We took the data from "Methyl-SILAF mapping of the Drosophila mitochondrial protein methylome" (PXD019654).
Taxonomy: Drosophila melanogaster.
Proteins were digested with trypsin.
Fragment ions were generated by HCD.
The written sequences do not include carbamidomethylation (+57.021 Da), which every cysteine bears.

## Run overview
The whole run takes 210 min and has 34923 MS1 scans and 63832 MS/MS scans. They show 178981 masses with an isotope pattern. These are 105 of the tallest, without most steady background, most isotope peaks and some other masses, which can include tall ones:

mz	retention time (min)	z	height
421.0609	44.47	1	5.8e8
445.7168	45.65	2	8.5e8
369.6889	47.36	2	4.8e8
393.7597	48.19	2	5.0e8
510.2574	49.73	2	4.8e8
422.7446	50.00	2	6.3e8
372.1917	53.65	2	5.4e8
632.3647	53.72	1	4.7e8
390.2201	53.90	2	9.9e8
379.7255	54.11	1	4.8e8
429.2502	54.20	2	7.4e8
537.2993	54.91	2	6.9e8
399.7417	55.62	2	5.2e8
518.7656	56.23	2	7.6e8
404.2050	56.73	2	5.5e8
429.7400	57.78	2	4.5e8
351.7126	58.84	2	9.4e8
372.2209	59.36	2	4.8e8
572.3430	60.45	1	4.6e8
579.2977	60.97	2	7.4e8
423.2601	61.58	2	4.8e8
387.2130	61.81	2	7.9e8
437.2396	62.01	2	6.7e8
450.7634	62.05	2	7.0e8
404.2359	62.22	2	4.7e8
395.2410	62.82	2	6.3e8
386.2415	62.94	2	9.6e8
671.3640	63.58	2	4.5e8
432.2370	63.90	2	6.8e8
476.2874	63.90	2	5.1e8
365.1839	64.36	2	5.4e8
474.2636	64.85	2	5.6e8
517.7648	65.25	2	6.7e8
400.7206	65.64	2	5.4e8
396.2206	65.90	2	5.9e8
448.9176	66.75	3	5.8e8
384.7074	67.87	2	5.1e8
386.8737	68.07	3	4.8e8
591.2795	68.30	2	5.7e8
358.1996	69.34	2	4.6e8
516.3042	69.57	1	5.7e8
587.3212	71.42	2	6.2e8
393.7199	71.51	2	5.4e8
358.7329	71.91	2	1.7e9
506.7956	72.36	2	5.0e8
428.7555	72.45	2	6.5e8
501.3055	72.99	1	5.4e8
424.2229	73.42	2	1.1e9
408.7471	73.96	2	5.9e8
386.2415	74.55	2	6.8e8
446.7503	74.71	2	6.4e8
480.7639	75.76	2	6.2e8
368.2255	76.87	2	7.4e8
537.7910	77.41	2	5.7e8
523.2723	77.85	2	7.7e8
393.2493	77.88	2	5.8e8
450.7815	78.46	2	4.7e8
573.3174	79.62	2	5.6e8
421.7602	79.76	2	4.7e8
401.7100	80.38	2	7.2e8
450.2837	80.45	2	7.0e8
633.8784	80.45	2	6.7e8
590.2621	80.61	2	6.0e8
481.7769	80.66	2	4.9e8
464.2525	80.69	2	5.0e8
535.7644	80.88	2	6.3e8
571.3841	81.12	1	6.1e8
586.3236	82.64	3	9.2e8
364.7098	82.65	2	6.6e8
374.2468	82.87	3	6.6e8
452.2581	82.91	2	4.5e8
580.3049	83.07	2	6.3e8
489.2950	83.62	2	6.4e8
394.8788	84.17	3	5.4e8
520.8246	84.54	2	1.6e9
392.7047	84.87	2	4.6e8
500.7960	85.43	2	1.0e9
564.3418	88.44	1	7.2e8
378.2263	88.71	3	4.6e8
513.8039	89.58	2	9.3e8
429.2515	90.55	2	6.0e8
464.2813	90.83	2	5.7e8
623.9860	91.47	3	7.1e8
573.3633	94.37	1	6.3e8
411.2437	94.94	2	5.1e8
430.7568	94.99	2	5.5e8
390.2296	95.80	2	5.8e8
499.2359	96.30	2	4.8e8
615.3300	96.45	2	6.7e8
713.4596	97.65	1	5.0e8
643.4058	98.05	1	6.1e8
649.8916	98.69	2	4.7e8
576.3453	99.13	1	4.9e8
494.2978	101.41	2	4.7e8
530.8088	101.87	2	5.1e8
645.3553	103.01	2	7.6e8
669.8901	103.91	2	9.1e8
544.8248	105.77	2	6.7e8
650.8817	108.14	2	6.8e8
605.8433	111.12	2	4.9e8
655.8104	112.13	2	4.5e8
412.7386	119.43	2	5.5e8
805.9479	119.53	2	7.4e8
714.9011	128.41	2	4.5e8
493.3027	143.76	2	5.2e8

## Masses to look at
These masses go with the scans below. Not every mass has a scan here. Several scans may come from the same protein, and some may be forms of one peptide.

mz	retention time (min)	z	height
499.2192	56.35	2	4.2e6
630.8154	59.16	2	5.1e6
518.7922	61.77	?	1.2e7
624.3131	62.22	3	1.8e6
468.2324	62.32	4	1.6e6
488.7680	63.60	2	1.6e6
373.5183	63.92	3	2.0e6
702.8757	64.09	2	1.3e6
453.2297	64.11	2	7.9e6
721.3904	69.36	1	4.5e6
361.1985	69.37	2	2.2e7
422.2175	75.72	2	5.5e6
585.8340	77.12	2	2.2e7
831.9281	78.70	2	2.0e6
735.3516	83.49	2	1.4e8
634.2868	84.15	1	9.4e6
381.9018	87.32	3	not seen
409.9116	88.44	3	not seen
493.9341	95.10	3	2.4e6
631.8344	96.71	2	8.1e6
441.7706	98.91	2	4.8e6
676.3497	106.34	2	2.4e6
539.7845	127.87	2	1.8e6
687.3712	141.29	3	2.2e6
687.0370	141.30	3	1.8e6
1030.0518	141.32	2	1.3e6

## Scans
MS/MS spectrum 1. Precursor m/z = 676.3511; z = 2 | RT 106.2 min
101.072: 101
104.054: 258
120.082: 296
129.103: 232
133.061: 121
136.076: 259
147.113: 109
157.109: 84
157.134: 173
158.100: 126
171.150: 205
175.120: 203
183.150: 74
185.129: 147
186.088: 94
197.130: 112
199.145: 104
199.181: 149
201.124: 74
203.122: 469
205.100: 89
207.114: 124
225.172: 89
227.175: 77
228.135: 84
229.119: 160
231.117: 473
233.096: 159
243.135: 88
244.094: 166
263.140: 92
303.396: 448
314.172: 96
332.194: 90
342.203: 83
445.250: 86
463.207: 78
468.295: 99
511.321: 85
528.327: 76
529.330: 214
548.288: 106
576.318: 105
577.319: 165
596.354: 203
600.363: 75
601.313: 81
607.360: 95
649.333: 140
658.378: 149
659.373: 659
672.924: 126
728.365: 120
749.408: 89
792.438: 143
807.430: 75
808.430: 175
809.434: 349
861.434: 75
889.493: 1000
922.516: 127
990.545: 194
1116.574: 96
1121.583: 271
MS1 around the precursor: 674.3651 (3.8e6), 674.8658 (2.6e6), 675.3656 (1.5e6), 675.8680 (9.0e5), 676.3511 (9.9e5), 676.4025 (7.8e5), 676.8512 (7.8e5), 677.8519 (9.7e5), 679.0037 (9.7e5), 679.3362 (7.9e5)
Match: MVMTPGQAFTIR
Estimated confidence: 99%
Peak identities: 101.072 -> immonium Q; 104.054 -> immonium M; 120.082 -> immonium F; 157.109 -> y1-H2O; 175.120 -> y1; 203.122 -> a2; 231.117 -> b2; 445.250 -> y8^2; 463.207 -> b4; 607.360 -> y5; 792.438 -> y7; 889.493 -> y8; 990.545 -> y9; 1121.583 -> y10

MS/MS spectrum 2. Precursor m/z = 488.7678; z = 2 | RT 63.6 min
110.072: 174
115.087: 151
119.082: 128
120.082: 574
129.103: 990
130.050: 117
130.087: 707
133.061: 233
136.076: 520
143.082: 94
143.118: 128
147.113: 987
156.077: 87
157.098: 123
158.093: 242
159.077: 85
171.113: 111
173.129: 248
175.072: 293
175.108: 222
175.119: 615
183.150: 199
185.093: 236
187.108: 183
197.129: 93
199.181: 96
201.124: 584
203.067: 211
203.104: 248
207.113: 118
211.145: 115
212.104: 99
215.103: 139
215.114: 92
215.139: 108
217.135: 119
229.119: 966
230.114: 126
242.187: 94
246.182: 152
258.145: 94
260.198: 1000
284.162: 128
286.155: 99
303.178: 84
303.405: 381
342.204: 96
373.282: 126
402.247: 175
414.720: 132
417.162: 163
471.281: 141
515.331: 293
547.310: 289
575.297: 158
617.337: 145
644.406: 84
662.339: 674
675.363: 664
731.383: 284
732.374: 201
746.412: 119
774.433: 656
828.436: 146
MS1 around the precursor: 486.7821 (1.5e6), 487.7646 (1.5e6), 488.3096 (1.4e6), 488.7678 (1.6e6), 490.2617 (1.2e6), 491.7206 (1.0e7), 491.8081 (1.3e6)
Match: TTVCLVQR
Estimated confidence: 99%
Peak identities: 158.093 -> y1-NH3; 175.108 -> a2; 175.119 -> y1; 185.093 -> b2-H2O; 203.104 -> b2; 284.162 -> b3-H2O; 286.155 -> y2-NH3; 303.178 -> y2; 402.247 -> y3; 515.331 -> y4; 675.363 -> y5; 774.433 -> y6

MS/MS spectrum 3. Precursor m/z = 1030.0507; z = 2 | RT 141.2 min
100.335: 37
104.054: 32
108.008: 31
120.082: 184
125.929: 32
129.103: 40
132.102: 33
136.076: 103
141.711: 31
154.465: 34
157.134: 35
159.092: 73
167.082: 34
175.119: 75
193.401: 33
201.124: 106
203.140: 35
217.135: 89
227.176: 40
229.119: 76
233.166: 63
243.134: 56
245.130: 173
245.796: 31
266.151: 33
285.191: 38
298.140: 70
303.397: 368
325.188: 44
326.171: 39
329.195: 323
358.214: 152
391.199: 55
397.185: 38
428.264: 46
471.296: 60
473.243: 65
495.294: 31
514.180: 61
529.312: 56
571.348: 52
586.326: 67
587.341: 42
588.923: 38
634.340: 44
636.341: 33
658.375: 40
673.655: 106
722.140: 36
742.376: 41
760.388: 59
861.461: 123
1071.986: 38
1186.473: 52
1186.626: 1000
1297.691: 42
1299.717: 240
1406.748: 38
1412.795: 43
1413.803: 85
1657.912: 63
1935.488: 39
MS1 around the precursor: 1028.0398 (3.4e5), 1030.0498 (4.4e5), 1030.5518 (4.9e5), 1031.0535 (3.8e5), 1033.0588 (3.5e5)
Match: DISSPFILPIDNAFTVPGR
Estimated confidence: 99%
Peak identities: 120.082 -> immonium F; 175.119 -> y1; 201.124 -> a2; 217.135 -> internal-PF-CO; 227.176 -> internal-IL; 229.119 -> b2; 245.130 -> internal-PF; 298.140 -> b3-H2O; 326.171 -> internal-PID; 329.195 -> y3; 358.214 -> internal-PFI; 428.264 -> y4; 471.296 -> internal-PFIL; 529.312 -> y5; 658.375 -> y6-H2O; 742.376 -> b7-H2O; 760.388 -> b7; 861.461 -> y8; 1186.626 -> y11; 1299.717 -> y12; 1412.795 -> y13

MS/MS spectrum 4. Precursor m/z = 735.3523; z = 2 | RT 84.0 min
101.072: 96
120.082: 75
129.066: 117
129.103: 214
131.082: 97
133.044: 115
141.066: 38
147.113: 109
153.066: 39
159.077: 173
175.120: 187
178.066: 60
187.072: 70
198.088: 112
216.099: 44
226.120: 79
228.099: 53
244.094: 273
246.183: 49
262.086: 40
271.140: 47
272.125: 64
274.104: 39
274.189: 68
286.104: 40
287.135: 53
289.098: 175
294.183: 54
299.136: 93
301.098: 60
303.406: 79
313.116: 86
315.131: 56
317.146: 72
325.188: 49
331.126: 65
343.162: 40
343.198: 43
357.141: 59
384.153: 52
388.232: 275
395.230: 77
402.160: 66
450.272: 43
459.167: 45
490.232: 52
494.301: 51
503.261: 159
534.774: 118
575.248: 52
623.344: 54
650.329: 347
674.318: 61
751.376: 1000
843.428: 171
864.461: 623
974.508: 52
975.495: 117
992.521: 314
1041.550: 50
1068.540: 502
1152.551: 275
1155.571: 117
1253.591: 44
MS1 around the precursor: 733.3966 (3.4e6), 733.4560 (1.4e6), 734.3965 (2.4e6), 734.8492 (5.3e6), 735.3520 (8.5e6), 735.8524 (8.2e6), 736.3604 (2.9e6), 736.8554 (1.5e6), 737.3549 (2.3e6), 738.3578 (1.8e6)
Match: GADASPQGYEVTFK
Estimated confidence: 99%
Peak identities: 101.072 -> a2; 120.082 -> immonium F; 129.066 -> b2; 129.103 -> y1-H2O; 147.113 -> y1; 216.099 -> a3; 244.094 -> b3; 274.104 -> internal-DAS; 287.135 -> a4; 294.183 -> y2; 315.131 -> b4; 384.153 -> b5-H2O; 395.230 -> y3; 402.160 -> b5; 494.301 -> y4; 534.774 -> y9^2; 575.248 -> internal-PQGYE; 623.344 -> y5; 674.318 -> internal-PQGYEV; 843.428 -> y7; 1068.540 -> y9; 1155.571 -> y10
Probably mixed in: ASGTCQLTFDNVR/2 at m/z 734.85, with 159.077 -> b2; 175.120 -> y1; 274.189 -> y2; 317.146 -> b4; 388.232 -> y3; 503.261 -> y4; 650.329 -> y5; 751.376 -> y6; 864.461 -> y7; 992.521 -> y8; 1152.551 -> y9; 1253.591 -> y10

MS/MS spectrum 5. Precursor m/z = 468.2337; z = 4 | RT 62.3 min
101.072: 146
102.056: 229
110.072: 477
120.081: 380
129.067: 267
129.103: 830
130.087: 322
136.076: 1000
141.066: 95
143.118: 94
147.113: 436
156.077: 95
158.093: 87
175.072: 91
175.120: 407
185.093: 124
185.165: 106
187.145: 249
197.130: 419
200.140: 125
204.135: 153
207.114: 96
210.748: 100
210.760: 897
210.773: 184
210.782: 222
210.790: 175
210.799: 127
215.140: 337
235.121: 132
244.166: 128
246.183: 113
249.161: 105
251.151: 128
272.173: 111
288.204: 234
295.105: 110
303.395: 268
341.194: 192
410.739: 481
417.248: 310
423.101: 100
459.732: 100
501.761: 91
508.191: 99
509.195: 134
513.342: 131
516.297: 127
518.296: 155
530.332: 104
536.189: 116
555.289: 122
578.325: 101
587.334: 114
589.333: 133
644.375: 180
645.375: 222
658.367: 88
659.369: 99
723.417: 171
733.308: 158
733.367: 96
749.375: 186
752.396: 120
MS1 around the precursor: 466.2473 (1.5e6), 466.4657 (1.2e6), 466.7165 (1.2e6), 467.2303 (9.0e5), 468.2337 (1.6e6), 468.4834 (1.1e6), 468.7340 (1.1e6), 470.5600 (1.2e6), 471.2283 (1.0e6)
Match: ELPHCNVGTIGHVDHGK
Estimated confidence: 90%
Peak identities: 102.056 -> a1; 110.072 -> immonium H; 129.103 -> y1-H2O; 130.087 -> y1-NH3; 147.113 -> y1; 204.135 -> y2; 215.140 -> a2; 341.194 -> y3; 501.761 -> y10-H2O^2; 555.289 -> y5; 733.308 -> b6-H2O; 749.375 -> y7

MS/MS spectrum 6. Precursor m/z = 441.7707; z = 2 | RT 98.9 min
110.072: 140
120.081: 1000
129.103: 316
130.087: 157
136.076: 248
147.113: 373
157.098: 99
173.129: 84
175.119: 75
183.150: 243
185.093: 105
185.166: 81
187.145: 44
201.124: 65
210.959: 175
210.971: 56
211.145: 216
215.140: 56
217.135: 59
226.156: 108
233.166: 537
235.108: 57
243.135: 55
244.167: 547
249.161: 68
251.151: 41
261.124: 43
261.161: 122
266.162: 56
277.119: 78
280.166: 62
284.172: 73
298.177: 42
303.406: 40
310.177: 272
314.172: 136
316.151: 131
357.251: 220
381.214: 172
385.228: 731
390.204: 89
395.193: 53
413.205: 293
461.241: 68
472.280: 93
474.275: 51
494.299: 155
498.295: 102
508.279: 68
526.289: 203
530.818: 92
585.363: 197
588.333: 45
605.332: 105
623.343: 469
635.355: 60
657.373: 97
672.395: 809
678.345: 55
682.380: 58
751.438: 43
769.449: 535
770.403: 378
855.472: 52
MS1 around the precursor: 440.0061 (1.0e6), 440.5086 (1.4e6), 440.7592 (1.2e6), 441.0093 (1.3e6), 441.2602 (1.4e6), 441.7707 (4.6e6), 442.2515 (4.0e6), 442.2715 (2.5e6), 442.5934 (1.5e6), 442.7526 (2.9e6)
Match: LPSLDLPK
Estimated confidence: 99%
Peak identities: 129.103 -> y1-H2O; 130.087 -> y1-NH3; 147.113 -> y1; 183.150 -> a2; 211.145 -> b2; 226.156 -> y2-H2O; 244.167 -> y2; 280.166 -> b3-H2O; 298.177 -> b3; 316.151 -> internal-SLD; 357.251 -> y3; 385.228 -> y7^2; 413.205 -> internal-PSLD; 472.280 -> y4; 498.295 -> a5; 508.279 -> b5-H2O; 526.289 -> b5; 585.363 -> y5; 672.395 -> y6; 751.438 -> y7-H2O; 769.449 -> y7
Probably mixed in: LFELAYK/2 at m/z 442.25, with 261.161 -> b2; 310.177 -> y2; 381.214 -> y3; 390.204 -> b3; 494.299 -> y4; 623.343 -> y5

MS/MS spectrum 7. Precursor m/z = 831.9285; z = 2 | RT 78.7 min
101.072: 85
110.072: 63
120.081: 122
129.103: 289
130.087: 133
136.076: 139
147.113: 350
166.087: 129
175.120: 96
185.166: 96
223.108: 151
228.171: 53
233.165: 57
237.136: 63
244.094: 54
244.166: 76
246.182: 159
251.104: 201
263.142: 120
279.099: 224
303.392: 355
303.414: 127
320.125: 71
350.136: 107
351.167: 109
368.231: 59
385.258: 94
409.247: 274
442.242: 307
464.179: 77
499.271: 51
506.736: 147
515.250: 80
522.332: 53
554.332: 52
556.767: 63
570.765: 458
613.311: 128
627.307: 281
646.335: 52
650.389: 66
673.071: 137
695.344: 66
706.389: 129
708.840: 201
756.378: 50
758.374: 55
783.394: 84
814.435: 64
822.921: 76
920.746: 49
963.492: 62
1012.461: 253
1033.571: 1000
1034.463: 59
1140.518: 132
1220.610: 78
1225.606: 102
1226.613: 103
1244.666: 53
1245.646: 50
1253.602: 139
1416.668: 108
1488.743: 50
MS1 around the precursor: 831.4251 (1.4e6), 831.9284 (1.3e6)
Match: RLGDFGHNDQIYVK as its M+1 isotope
Estimated confidence: 99%
Peak identities: 101.072 -> immonium Q; 110.072 -> immonium H; 120.081 -> immonium F; 129.103 -> y1-H2O; 130.087 -> y1-NH3; 136.076 -> immonium Y; 147.113 -> y1; 228.171 -> y2-H2O; 244.094 -> internal-DQ; 246.182 -> y2; 263.142 -> internal-YV; 320.125 -> internal-GDF; 409.247 -> y3; 442.242 -> b4; 506.736 -> b9^2; 522.332 -> y4; 570.765 -> b10^2; 627.307 -> b11^2; 646.335 -> b6; 650.389 -> y5; 708.840 -> b12^2; 758.374 -> b13^2; 783.394 -> b7; 822.921 -> parent-NH3^2; 1012.461 -> b9; 1140.518 -> b10; 1220.610 -> y10; 1225.606 -> a11; 1226.613 -> a11 13C; 1253.602 -> b11; 1416.668 -> b12

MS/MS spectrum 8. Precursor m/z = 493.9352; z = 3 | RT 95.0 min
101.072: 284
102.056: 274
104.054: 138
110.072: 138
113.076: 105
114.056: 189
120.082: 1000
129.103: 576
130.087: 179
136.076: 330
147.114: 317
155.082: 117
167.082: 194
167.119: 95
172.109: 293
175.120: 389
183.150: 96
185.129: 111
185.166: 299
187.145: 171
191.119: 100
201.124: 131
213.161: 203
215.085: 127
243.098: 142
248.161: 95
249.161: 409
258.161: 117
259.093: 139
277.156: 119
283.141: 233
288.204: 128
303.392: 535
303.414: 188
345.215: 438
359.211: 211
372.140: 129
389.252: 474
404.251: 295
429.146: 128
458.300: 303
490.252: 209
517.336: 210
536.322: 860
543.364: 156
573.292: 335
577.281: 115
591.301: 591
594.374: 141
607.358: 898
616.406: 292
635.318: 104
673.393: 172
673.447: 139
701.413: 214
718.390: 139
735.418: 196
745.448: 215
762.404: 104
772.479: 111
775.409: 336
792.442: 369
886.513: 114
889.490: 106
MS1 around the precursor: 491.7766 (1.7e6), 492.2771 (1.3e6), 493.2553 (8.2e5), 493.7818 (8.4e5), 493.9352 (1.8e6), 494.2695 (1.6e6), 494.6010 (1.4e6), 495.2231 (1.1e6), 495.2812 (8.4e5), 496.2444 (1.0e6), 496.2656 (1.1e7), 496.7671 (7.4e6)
Relative to scan 1, the neutral mass is about 128.10 Da heavier. Recurring here: scan 1's y1, y5, y7 and y8. Shifted by that mass: that scan's b2 to 359.211 (b3 here), b4 to 591.301 (b5 here).
Match: KMVMTPGQAFTIR
Estimated confidence: 99%
Peak identities: 101.072 -> immonium Q; 104.054 -> immonium M; 120.082 -> immonium F; 175.120 -> y1; 283.141 -> internal-PGQ; 288.204 -> y2; 359.211 -> b3; 389.252 -> y3; 490.252 -> b4; 536.322 -> y4; 573.292 -> b5-H2O; 591.301 -> b5; 607.358 -> y5; 718.390 -> y6-NH3; 735.418 -> y6; 775.409 -> y7-NH3; 792.442 -> y7; 889.490 -> y8

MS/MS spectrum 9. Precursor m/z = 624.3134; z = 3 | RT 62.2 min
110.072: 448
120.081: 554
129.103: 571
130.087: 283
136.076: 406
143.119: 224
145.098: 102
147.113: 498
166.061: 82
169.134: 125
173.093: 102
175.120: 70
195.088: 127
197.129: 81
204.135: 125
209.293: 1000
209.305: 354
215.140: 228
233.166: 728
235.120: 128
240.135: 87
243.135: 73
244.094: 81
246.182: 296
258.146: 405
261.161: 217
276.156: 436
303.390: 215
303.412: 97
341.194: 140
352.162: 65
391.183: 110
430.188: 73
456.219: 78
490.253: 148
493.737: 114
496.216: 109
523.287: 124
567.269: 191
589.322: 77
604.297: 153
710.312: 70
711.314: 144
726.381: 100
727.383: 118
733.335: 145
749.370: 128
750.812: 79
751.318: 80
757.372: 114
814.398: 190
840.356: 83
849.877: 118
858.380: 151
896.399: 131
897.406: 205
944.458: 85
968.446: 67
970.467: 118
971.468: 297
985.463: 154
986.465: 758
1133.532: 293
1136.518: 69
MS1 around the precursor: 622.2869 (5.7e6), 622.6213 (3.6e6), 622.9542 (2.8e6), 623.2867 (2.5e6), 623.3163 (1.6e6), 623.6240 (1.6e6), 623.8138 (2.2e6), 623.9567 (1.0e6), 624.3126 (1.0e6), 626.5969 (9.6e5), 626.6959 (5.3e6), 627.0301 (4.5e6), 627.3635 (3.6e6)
Match: ELPHCNVGTIGHVDHGK as its M+1 isotope
Estimated confidence: 85%
Peak identities: 110.072 -> immonium H; 129.103 -> y1-H2O; 130.087 -> y1-NH3; 147.113 -> y1; 204.135 -> y2; 215.140 -> a2; 243.135 -> b2; 341.194 -> y3; 456.219 -> y4; 496.216 -> b9-NH3^2; 749.370 -> y7; 751.318 -> b6; 814.398 -> y15^2

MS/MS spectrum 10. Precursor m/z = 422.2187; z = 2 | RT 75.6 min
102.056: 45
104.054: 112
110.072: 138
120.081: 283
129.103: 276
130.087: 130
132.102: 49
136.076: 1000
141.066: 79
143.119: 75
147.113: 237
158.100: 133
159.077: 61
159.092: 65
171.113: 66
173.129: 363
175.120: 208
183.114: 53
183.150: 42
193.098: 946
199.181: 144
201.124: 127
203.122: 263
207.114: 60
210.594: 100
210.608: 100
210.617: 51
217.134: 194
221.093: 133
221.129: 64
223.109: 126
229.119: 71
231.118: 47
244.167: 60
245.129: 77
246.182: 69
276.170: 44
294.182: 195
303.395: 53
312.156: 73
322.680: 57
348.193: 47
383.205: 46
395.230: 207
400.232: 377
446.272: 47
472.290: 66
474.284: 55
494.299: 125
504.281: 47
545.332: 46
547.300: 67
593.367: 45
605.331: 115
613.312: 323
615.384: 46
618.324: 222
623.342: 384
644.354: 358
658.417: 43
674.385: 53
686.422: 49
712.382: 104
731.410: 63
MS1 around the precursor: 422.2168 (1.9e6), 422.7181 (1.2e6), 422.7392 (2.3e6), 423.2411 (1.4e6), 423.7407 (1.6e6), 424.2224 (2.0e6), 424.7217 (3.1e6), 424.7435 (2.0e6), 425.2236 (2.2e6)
Compared with scan 4, this peptide measures about 626.27 Da lighter. Recurring here: scan 4's y1, y2, y3, y4 and y5.
Match: GYEVTFK
Estimated confidence: 99%
Peak identities: 102.056 -> immonium E; 120.081 -> immonium F; 129.103 -> y1-H2O; 130.087 -> y1-NH3; 136.076 -> immonium Y; 147.113 -> y1; 193.098 -> a2; 221.093 -> b2; 276.170 -> y2-H2O; 294.182 -> y2; 348.193 -> internal-VTF; 395.230 -> y3; 494.299 -> y4; 605.331 -> y5-H2O; 623.342 -> y5

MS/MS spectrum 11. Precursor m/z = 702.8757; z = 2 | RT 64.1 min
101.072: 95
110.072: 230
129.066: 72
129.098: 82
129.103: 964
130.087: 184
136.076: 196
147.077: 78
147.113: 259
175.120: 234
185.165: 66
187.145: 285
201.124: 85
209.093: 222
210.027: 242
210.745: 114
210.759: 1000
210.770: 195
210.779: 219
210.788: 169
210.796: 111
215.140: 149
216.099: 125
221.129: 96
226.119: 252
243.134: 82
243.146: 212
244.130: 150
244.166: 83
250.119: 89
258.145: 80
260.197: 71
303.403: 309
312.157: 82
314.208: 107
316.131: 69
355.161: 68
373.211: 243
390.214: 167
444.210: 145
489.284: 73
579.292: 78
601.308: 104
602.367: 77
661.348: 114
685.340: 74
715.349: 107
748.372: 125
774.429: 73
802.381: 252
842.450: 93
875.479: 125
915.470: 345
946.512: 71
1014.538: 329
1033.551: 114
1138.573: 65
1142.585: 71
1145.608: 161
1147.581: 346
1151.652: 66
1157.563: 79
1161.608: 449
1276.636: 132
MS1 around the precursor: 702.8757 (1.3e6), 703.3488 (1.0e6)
Match: KDQSATIAVGQMR
Estimated confidence: 90%
Peak identities: 101.072 -> immonium Q; 175.120 -> y1; 226.119 -> b2-H2O; 244.130 -> b2; 355.161 -> b3-NH3; 661.348 -> y6; 774.429 -> y7; 875.479 -> y8; 946.512 -> y9; 1033.551 -> y10; 1161.608 -> y11; 1276.636 -> y12
Probably mixed in: NKFVLSNPNTNR/2 at m/z 702.37, with 243.146 -> b2; 390.214 -> b3; 489.284 -> b4; 601.308 -> y5; 602.367 -> b5; 715.349 -> y6; 802.381 -> y7; 915.470 -> y8; 1014.538 -> b9

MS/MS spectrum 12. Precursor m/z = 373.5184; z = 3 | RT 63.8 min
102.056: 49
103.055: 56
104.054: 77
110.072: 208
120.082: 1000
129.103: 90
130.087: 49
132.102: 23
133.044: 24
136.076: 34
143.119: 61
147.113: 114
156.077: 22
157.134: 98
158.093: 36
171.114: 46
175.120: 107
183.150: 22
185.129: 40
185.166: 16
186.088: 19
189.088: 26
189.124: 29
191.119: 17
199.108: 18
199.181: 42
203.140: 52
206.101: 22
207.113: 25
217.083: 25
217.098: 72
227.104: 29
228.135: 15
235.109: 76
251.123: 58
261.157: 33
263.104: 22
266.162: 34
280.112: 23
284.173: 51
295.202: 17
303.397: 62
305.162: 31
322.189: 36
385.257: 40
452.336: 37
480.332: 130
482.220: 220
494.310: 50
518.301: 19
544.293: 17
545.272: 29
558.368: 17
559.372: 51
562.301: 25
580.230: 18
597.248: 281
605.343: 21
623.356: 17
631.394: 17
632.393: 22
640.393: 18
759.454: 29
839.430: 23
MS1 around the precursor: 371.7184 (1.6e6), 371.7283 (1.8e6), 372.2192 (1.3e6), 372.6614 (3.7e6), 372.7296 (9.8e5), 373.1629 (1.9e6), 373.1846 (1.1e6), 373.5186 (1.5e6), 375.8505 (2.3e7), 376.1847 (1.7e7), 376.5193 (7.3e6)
Match: no peptide assigned

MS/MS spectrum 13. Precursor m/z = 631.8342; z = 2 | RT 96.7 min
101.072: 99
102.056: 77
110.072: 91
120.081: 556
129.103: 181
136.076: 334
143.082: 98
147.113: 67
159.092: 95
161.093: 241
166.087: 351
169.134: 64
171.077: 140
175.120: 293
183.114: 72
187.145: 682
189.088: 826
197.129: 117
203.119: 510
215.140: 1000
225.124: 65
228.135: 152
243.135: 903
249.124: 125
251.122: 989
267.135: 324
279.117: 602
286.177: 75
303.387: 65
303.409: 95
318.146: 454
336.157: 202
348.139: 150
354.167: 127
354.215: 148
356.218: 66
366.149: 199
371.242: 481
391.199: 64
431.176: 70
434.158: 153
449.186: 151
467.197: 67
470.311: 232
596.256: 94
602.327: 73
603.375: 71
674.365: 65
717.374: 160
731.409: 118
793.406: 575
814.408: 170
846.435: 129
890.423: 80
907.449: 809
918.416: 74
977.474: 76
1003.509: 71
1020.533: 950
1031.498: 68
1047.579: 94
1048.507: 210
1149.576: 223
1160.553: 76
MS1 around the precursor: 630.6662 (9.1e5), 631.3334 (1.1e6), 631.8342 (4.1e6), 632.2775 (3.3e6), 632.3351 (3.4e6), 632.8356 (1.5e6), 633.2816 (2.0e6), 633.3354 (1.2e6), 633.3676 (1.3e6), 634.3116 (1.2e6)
Match: IELNYCVPVR
Estimated confidence: 98%
Peak identities: 102.056 -> immonium E; 136.076 -> immonium Y; 175.120 -> y1; 215.140 -> a2; 225.124 -> b2-H2O; 243.135 -> b2; 354.215 -> y3-NH3; 356.218 -> b3; 371.242 -> y3; 391.199 -> internal-LNY; 470.311 -> y4; 793.406 -> y6; 890.423 -> y7-NH3; 907.449 -> y7; 1003.509 -> y8-NH3; 1020.533 -> y8; 1149.576 -> y9

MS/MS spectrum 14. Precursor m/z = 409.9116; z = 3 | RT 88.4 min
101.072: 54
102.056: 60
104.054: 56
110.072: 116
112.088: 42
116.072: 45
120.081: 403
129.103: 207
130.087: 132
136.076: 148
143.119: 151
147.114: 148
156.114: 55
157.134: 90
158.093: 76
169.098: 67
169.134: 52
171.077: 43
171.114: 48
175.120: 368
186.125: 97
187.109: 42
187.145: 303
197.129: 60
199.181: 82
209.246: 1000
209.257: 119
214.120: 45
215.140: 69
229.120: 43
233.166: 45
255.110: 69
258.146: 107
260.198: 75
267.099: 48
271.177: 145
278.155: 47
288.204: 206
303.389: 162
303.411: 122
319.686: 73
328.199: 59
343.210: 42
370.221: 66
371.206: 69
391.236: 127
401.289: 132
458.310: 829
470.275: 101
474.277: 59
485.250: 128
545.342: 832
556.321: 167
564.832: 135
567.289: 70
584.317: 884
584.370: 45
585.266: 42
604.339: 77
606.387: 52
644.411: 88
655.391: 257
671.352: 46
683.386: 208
Match: VDRVNVSGLLR
Estimated confidence: 99%
Peak identities: 112.088 -> immonium R-NH3; 143.119 -> internal-GL-CO; 158.093 -> y1-NH3; 171.114 -> internal-GL; 175.120 -> y1; 186.125 -> internal-VN-CO; 187.109 -> a2; 214.120 -> internal-VN; 258.146 -> internal-SGL; 271.177 -> y2-NH3; 288.204 -> y2; 343.210 -> a3; 370.221 -> internal-RVN; 371.206 -> b3; 401.289 -> y3; 458.310 -> y4; 470.275 -> b4; 485.250 -> internal-DRVN; 545.342 -> y5; 556.321 -> y10-NH3^2; 564.832 -> y10^2; 567.289 -> b5-NH3; 584.317 -> b5; 644.411 -> y6; 655.391 -> a6; 683.386 -> b6

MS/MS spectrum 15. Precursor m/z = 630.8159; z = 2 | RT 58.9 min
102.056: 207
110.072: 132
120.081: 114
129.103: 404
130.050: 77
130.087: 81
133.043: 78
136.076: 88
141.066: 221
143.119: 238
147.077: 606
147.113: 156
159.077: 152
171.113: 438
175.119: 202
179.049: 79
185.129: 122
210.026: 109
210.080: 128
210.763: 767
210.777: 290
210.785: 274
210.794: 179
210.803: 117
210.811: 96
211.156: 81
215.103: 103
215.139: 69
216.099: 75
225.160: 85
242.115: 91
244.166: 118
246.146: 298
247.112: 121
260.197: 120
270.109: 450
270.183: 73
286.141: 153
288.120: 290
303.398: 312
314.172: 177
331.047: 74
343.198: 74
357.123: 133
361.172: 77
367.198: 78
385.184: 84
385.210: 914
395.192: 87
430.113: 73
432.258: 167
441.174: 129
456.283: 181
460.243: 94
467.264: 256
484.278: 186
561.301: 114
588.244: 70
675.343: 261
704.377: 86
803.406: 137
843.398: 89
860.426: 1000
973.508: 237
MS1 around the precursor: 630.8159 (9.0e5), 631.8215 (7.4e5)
Match: GTEIGQNEGSLR
Estimated confidence: 99%
Peak identities: 102.056 -> immonium E; 141.066 -> b2-H2O; 159.077 -> b2; 175.119 -> y1; 270.109 -> b3-H2O; 288.120 -> b3; 432.258 -> y4; 561.301 -> y5; 675.343 -> y6; 803.406 -> y7; 843.398 -> y8-NH3; 860.426 -> y8; 973.508 -> y9

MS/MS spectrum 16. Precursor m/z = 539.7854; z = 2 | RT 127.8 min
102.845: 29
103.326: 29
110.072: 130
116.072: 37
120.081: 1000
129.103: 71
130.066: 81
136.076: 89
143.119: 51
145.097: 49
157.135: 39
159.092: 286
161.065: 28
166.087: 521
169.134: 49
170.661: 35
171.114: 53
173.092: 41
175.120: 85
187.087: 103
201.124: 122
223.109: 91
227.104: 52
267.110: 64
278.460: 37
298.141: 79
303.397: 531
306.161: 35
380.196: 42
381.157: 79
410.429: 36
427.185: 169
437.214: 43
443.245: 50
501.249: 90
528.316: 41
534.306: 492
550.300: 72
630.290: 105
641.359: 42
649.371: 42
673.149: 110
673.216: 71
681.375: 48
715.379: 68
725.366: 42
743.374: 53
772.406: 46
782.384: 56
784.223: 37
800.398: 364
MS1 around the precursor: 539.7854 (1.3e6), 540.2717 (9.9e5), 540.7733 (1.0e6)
Match: SYLHELGIF
Estimated confidence: 98%
Peak identities: 110.072 -> immonium H; 120.081 -> immonium F; 136.076 -> immonium Y; 143.119 -> internal-LG-CO; 166.087 -> y1; 171.114 -> internal-LG; 223.109 -> a2; 267.110 -> internal-HE; 380.196 -> internal-LHE; 437.214 -> internal-HELG; 501.249 -> b4; 630.290 -> b5; 715.379 -> y6; 725.366 -> b6-H2O; 743.374 -> b6; 772.406 -> a7; 782.384 -> b7-H2O; 800.398 -> b7

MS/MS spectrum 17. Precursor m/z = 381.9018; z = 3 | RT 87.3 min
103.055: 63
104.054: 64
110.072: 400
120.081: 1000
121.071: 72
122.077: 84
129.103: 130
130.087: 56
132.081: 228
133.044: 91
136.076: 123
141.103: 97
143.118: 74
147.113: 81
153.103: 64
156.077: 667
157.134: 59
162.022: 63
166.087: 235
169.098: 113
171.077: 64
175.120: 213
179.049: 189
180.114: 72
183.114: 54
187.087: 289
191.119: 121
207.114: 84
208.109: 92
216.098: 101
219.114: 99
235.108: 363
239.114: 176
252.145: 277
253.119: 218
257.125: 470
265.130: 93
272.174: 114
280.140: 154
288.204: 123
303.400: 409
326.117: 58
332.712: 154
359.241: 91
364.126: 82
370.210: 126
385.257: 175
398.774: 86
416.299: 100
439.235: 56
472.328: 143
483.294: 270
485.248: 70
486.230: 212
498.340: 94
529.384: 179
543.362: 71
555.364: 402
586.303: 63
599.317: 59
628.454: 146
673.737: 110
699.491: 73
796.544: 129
Match: FAEPAVLLRK
Estimated confidence: 98%
Peak identities: 120.081 -> immonium F; 129.103 -> y1-H2O; 130.087 -> y1-NH3; 147.113 -> y1; 191.119 -> a2; 219.114 -> b2; 398.774 -> y7^2; 416.299 -> y3; 529.384 -> y4; 628.454 -> y5; 699.491 -> y6; 796.544 -> y7

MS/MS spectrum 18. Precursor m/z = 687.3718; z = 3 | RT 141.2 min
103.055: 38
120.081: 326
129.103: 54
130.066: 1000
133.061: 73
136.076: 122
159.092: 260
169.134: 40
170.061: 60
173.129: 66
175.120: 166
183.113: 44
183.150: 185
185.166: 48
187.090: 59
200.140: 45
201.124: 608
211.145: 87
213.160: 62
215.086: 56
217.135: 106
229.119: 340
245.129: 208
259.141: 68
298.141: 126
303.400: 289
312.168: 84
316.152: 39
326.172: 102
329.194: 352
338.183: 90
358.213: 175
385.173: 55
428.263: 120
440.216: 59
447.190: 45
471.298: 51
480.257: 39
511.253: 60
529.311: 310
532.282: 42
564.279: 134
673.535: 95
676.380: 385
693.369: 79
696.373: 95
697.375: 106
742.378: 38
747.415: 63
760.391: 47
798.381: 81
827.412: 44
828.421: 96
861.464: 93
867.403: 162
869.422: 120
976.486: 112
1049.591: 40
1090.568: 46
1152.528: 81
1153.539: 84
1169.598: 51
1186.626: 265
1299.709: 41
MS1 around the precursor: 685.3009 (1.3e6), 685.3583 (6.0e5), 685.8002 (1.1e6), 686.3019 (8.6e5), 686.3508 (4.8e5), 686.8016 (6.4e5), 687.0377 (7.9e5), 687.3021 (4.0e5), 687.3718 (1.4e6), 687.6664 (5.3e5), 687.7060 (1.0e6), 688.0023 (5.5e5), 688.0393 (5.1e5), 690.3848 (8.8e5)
Match: DISSPFILPIDNAFTVPGR as its M+1 isotope
Estimated confidence: 99%
Peak identities: 120.081 -> immonium F; 175.120 -> y1; 183.150 -> internal-LP-CO; 201.124 -> a2; 211.145 -> internal-LP; 217.135 -> internal-PF-CO; 229.119 -> b2; 245.129 -> internal-PF; 298.141 -> b3-H2O; 312.168 -> y3-NH3; 316.152 -> b3; 326.172 -> internal-PID; 329.194 -> y3; 358.213 -> internal-PFI; 385.173 -> b4-H2O; 428.263 -> y4; 440.216 -> internal-PIDN; 471.298 -> internal-PFIL; 511.253 -> internal-PIDNA; 529.311 -> y5; 676.380 -> y6; 742.378 -> b7-H2O; 747.415 -> y7; 760.391 -> b7; 861.464 -> y8; 976.486 -> y9; 1169.598 -> y11-NH3; 1186.626 -> y11; 1299.709 -> y12

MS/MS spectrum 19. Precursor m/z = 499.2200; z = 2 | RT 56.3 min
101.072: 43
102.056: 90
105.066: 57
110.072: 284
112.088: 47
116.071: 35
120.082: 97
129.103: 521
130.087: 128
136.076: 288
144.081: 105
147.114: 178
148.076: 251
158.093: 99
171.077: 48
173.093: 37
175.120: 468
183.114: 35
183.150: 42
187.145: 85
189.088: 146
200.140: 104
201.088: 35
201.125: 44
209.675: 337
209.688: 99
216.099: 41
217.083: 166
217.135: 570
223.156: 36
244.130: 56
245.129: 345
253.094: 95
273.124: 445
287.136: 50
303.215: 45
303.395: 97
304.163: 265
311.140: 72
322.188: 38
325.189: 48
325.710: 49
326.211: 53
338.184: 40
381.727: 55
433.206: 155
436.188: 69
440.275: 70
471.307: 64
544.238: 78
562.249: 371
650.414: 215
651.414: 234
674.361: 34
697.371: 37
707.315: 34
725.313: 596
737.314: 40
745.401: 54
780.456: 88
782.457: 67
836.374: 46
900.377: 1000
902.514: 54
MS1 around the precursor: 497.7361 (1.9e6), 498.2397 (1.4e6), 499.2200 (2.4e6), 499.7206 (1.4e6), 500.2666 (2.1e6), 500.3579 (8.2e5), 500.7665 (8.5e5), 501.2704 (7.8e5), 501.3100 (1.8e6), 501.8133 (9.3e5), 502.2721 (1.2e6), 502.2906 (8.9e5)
Match: TGNYEEQ[+0.9840]R
Estimated confidence: 60%
Also possible: TGNEYEQ[+0.9840]R (10%)
Peak identities, taking the likeliest candidate: 102.056 -> immonium E; 112.088 -> immonium R-NH3; 136.076 -> immonium Y; 158.093 -> y1-NH3; 175.120 -> y1; 287.136 -> y2-NH3; 304.163 -> y2; 433.206 -> y3; 436.188 -> b4; 544.238 -> y4-H2O; 562.249 -> y4; 725.313 -> y5

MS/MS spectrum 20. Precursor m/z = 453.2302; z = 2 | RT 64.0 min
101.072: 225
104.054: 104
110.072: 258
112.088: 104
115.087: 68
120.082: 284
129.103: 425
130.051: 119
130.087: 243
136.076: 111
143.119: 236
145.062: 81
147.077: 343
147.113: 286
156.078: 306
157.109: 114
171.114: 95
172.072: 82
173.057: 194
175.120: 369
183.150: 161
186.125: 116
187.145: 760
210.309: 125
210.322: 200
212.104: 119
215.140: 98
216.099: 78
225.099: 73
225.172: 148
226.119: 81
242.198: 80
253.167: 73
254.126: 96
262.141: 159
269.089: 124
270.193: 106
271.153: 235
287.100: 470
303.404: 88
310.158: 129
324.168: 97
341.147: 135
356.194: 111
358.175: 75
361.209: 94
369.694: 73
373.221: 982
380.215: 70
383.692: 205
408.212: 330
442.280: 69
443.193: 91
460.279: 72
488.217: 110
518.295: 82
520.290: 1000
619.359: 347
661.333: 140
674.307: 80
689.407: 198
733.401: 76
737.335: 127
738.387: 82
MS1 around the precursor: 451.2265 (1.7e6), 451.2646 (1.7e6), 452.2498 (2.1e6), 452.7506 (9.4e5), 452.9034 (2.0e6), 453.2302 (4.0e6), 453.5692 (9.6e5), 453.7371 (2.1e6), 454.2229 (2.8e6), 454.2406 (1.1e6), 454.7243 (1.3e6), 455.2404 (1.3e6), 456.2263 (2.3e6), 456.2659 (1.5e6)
Match: DGNVFPTR
Estimated confidence: 99%
Peak identities: 112.088 -> immonium R-NH3; 120.082 -> immonium F; 145.062 -> a2; 157.109 -> y1-H2O; 173.057 -> b2; 175.120 -> y1; 269.089 -> b3-H2O; 287.100 -> b3; 356.194 -> y3-NH3; 373.221 -> y3; 520.290 -> y4; 619.359 -> y5; 733.401 -> y6

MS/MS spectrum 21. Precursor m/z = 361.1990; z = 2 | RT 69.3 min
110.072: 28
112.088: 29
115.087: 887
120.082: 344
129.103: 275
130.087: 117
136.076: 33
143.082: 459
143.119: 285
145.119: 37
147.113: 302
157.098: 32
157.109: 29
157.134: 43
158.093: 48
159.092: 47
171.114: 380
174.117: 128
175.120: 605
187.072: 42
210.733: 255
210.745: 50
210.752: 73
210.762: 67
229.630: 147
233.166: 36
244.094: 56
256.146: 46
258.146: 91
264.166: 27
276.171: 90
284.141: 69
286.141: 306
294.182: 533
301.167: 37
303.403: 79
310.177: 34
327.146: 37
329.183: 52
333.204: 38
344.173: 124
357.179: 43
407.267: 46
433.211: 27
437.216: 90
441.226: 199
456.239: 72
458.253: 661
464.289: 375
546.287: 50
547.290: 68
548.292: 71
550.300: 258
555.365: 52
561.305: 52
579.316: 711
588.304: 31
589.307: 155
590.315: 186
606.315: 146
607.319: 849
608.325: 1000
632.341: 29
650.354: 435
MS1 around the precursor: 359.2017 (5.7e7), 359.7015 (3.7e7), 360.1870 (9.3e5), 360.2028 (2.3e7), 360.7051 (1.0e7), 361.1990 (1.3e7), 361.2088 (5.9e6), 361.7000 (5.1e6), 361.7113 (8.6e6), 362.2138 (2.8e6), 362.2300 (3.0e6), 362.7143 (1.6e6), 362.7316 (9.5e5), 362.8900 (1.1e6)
Match: AADGLFK
Estimated confidence: 99%
Peak identities: 115.087 -> a2; 120.082 -> immonium F; 129.103 -> y1-H2O; 130.087 -> y1-NH3; 143.082 -> b2; 147.113 -> y1; 244.094 -> internal-ADG; 276.171 -> y2-H2O; 286.141 -> internal-DGL; 294.182 -> y2; 357.179 -> internal-ADGL; 407.267 -> y3; 433.211 -> internal-DGLF; 464.289 -> y4; 561.305 -> y5-H2O; 579.316 -> y5; 632.341 -> y6-H2O; 650.354 -> y6

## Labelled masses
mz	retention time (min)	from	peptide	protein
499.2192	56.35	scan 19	TGNYEEQ[+0.9840]R (uncertain)	-
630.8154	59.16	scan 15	GTEIGQNEGSLR	CG7639
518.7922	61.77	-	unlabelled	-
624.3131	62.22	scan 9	ELPHCNVGTIGHVDHGK as its M+1 isotope	mEFTu2
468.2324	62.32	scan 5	ELPHCNVGTIGHVDHGK	mEFTu2
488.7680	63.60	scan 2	TTVCLVQR	NitFhit
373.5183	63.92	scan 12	unlabelled	-
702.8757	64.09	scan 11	KDQSATIAVGQMR	NitFhit
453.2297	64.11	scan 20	DGNVFPTR	CG7639
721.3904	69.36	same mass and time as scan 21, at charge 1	AADGLFK	CG7639
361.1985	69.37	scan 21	AADGLFK	CG7639
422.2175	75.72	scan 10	GYEVTFK	CG7639
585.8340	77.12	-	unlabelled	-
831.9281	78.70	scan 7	RLGDFGHNDQIYVK as its M+1 isotope	NitFhit
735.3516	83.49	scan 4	GADASPQGYEVTFK	CG7639
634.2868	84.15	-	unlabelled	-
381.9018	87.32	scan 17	FAEPAVLLRK	NitFhit
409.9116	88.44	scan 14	VDRVNVSGLLR	CG7639
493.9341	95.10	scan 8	KMVMTPGQAFTIR	mEFTu2
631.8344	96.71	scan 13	IELNYCVPVR	CG7639
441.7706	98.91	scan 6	LPSLDLPK	mEFTu2
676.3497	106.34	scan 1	MVMTPGQAFTIR	mEFTu2
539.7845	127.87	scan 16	SYLHELGIF	CG7639
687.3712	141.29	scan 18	DISSPFILPIDNAFTVPGR as its M+1 isotope	mEFTu2
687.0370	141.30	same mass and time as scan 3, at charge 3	DISSPFILPIDNAFTVPGR	mEFTu2
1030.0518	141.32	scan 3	DISSPFILPIDNAFTVPGR	mEFTu2

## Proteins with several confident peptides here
- Scans 1, 3, 5, 6, 8, 9 and 18: 5 peptides of Elongation factor Tu, mitochondrial (mEFTu2, Q7K3V6). These scans cover residues 54-70, 252-270, 412-424 and 439-446 of its 456 residues.
- Scans 2, 7, 11 and 17: 4 peptides of Nitrilase and fragile histidine triad fusion protein NitFhit (NitFhit, O76464). These scans cover residues 29-41, 188-197, 373-380 and 416-429 of its 460 residues.
- Scans 4, 10, 13, 14, 15, 16, 20 and 21: 8 peptides of SAM50-like protein CG7639 (CG7639, Q9V784). These scans cover residues 25-35, 44-50, 66-74, 86-99, 111-122, 254-261 and 414-423 of its 443 residues.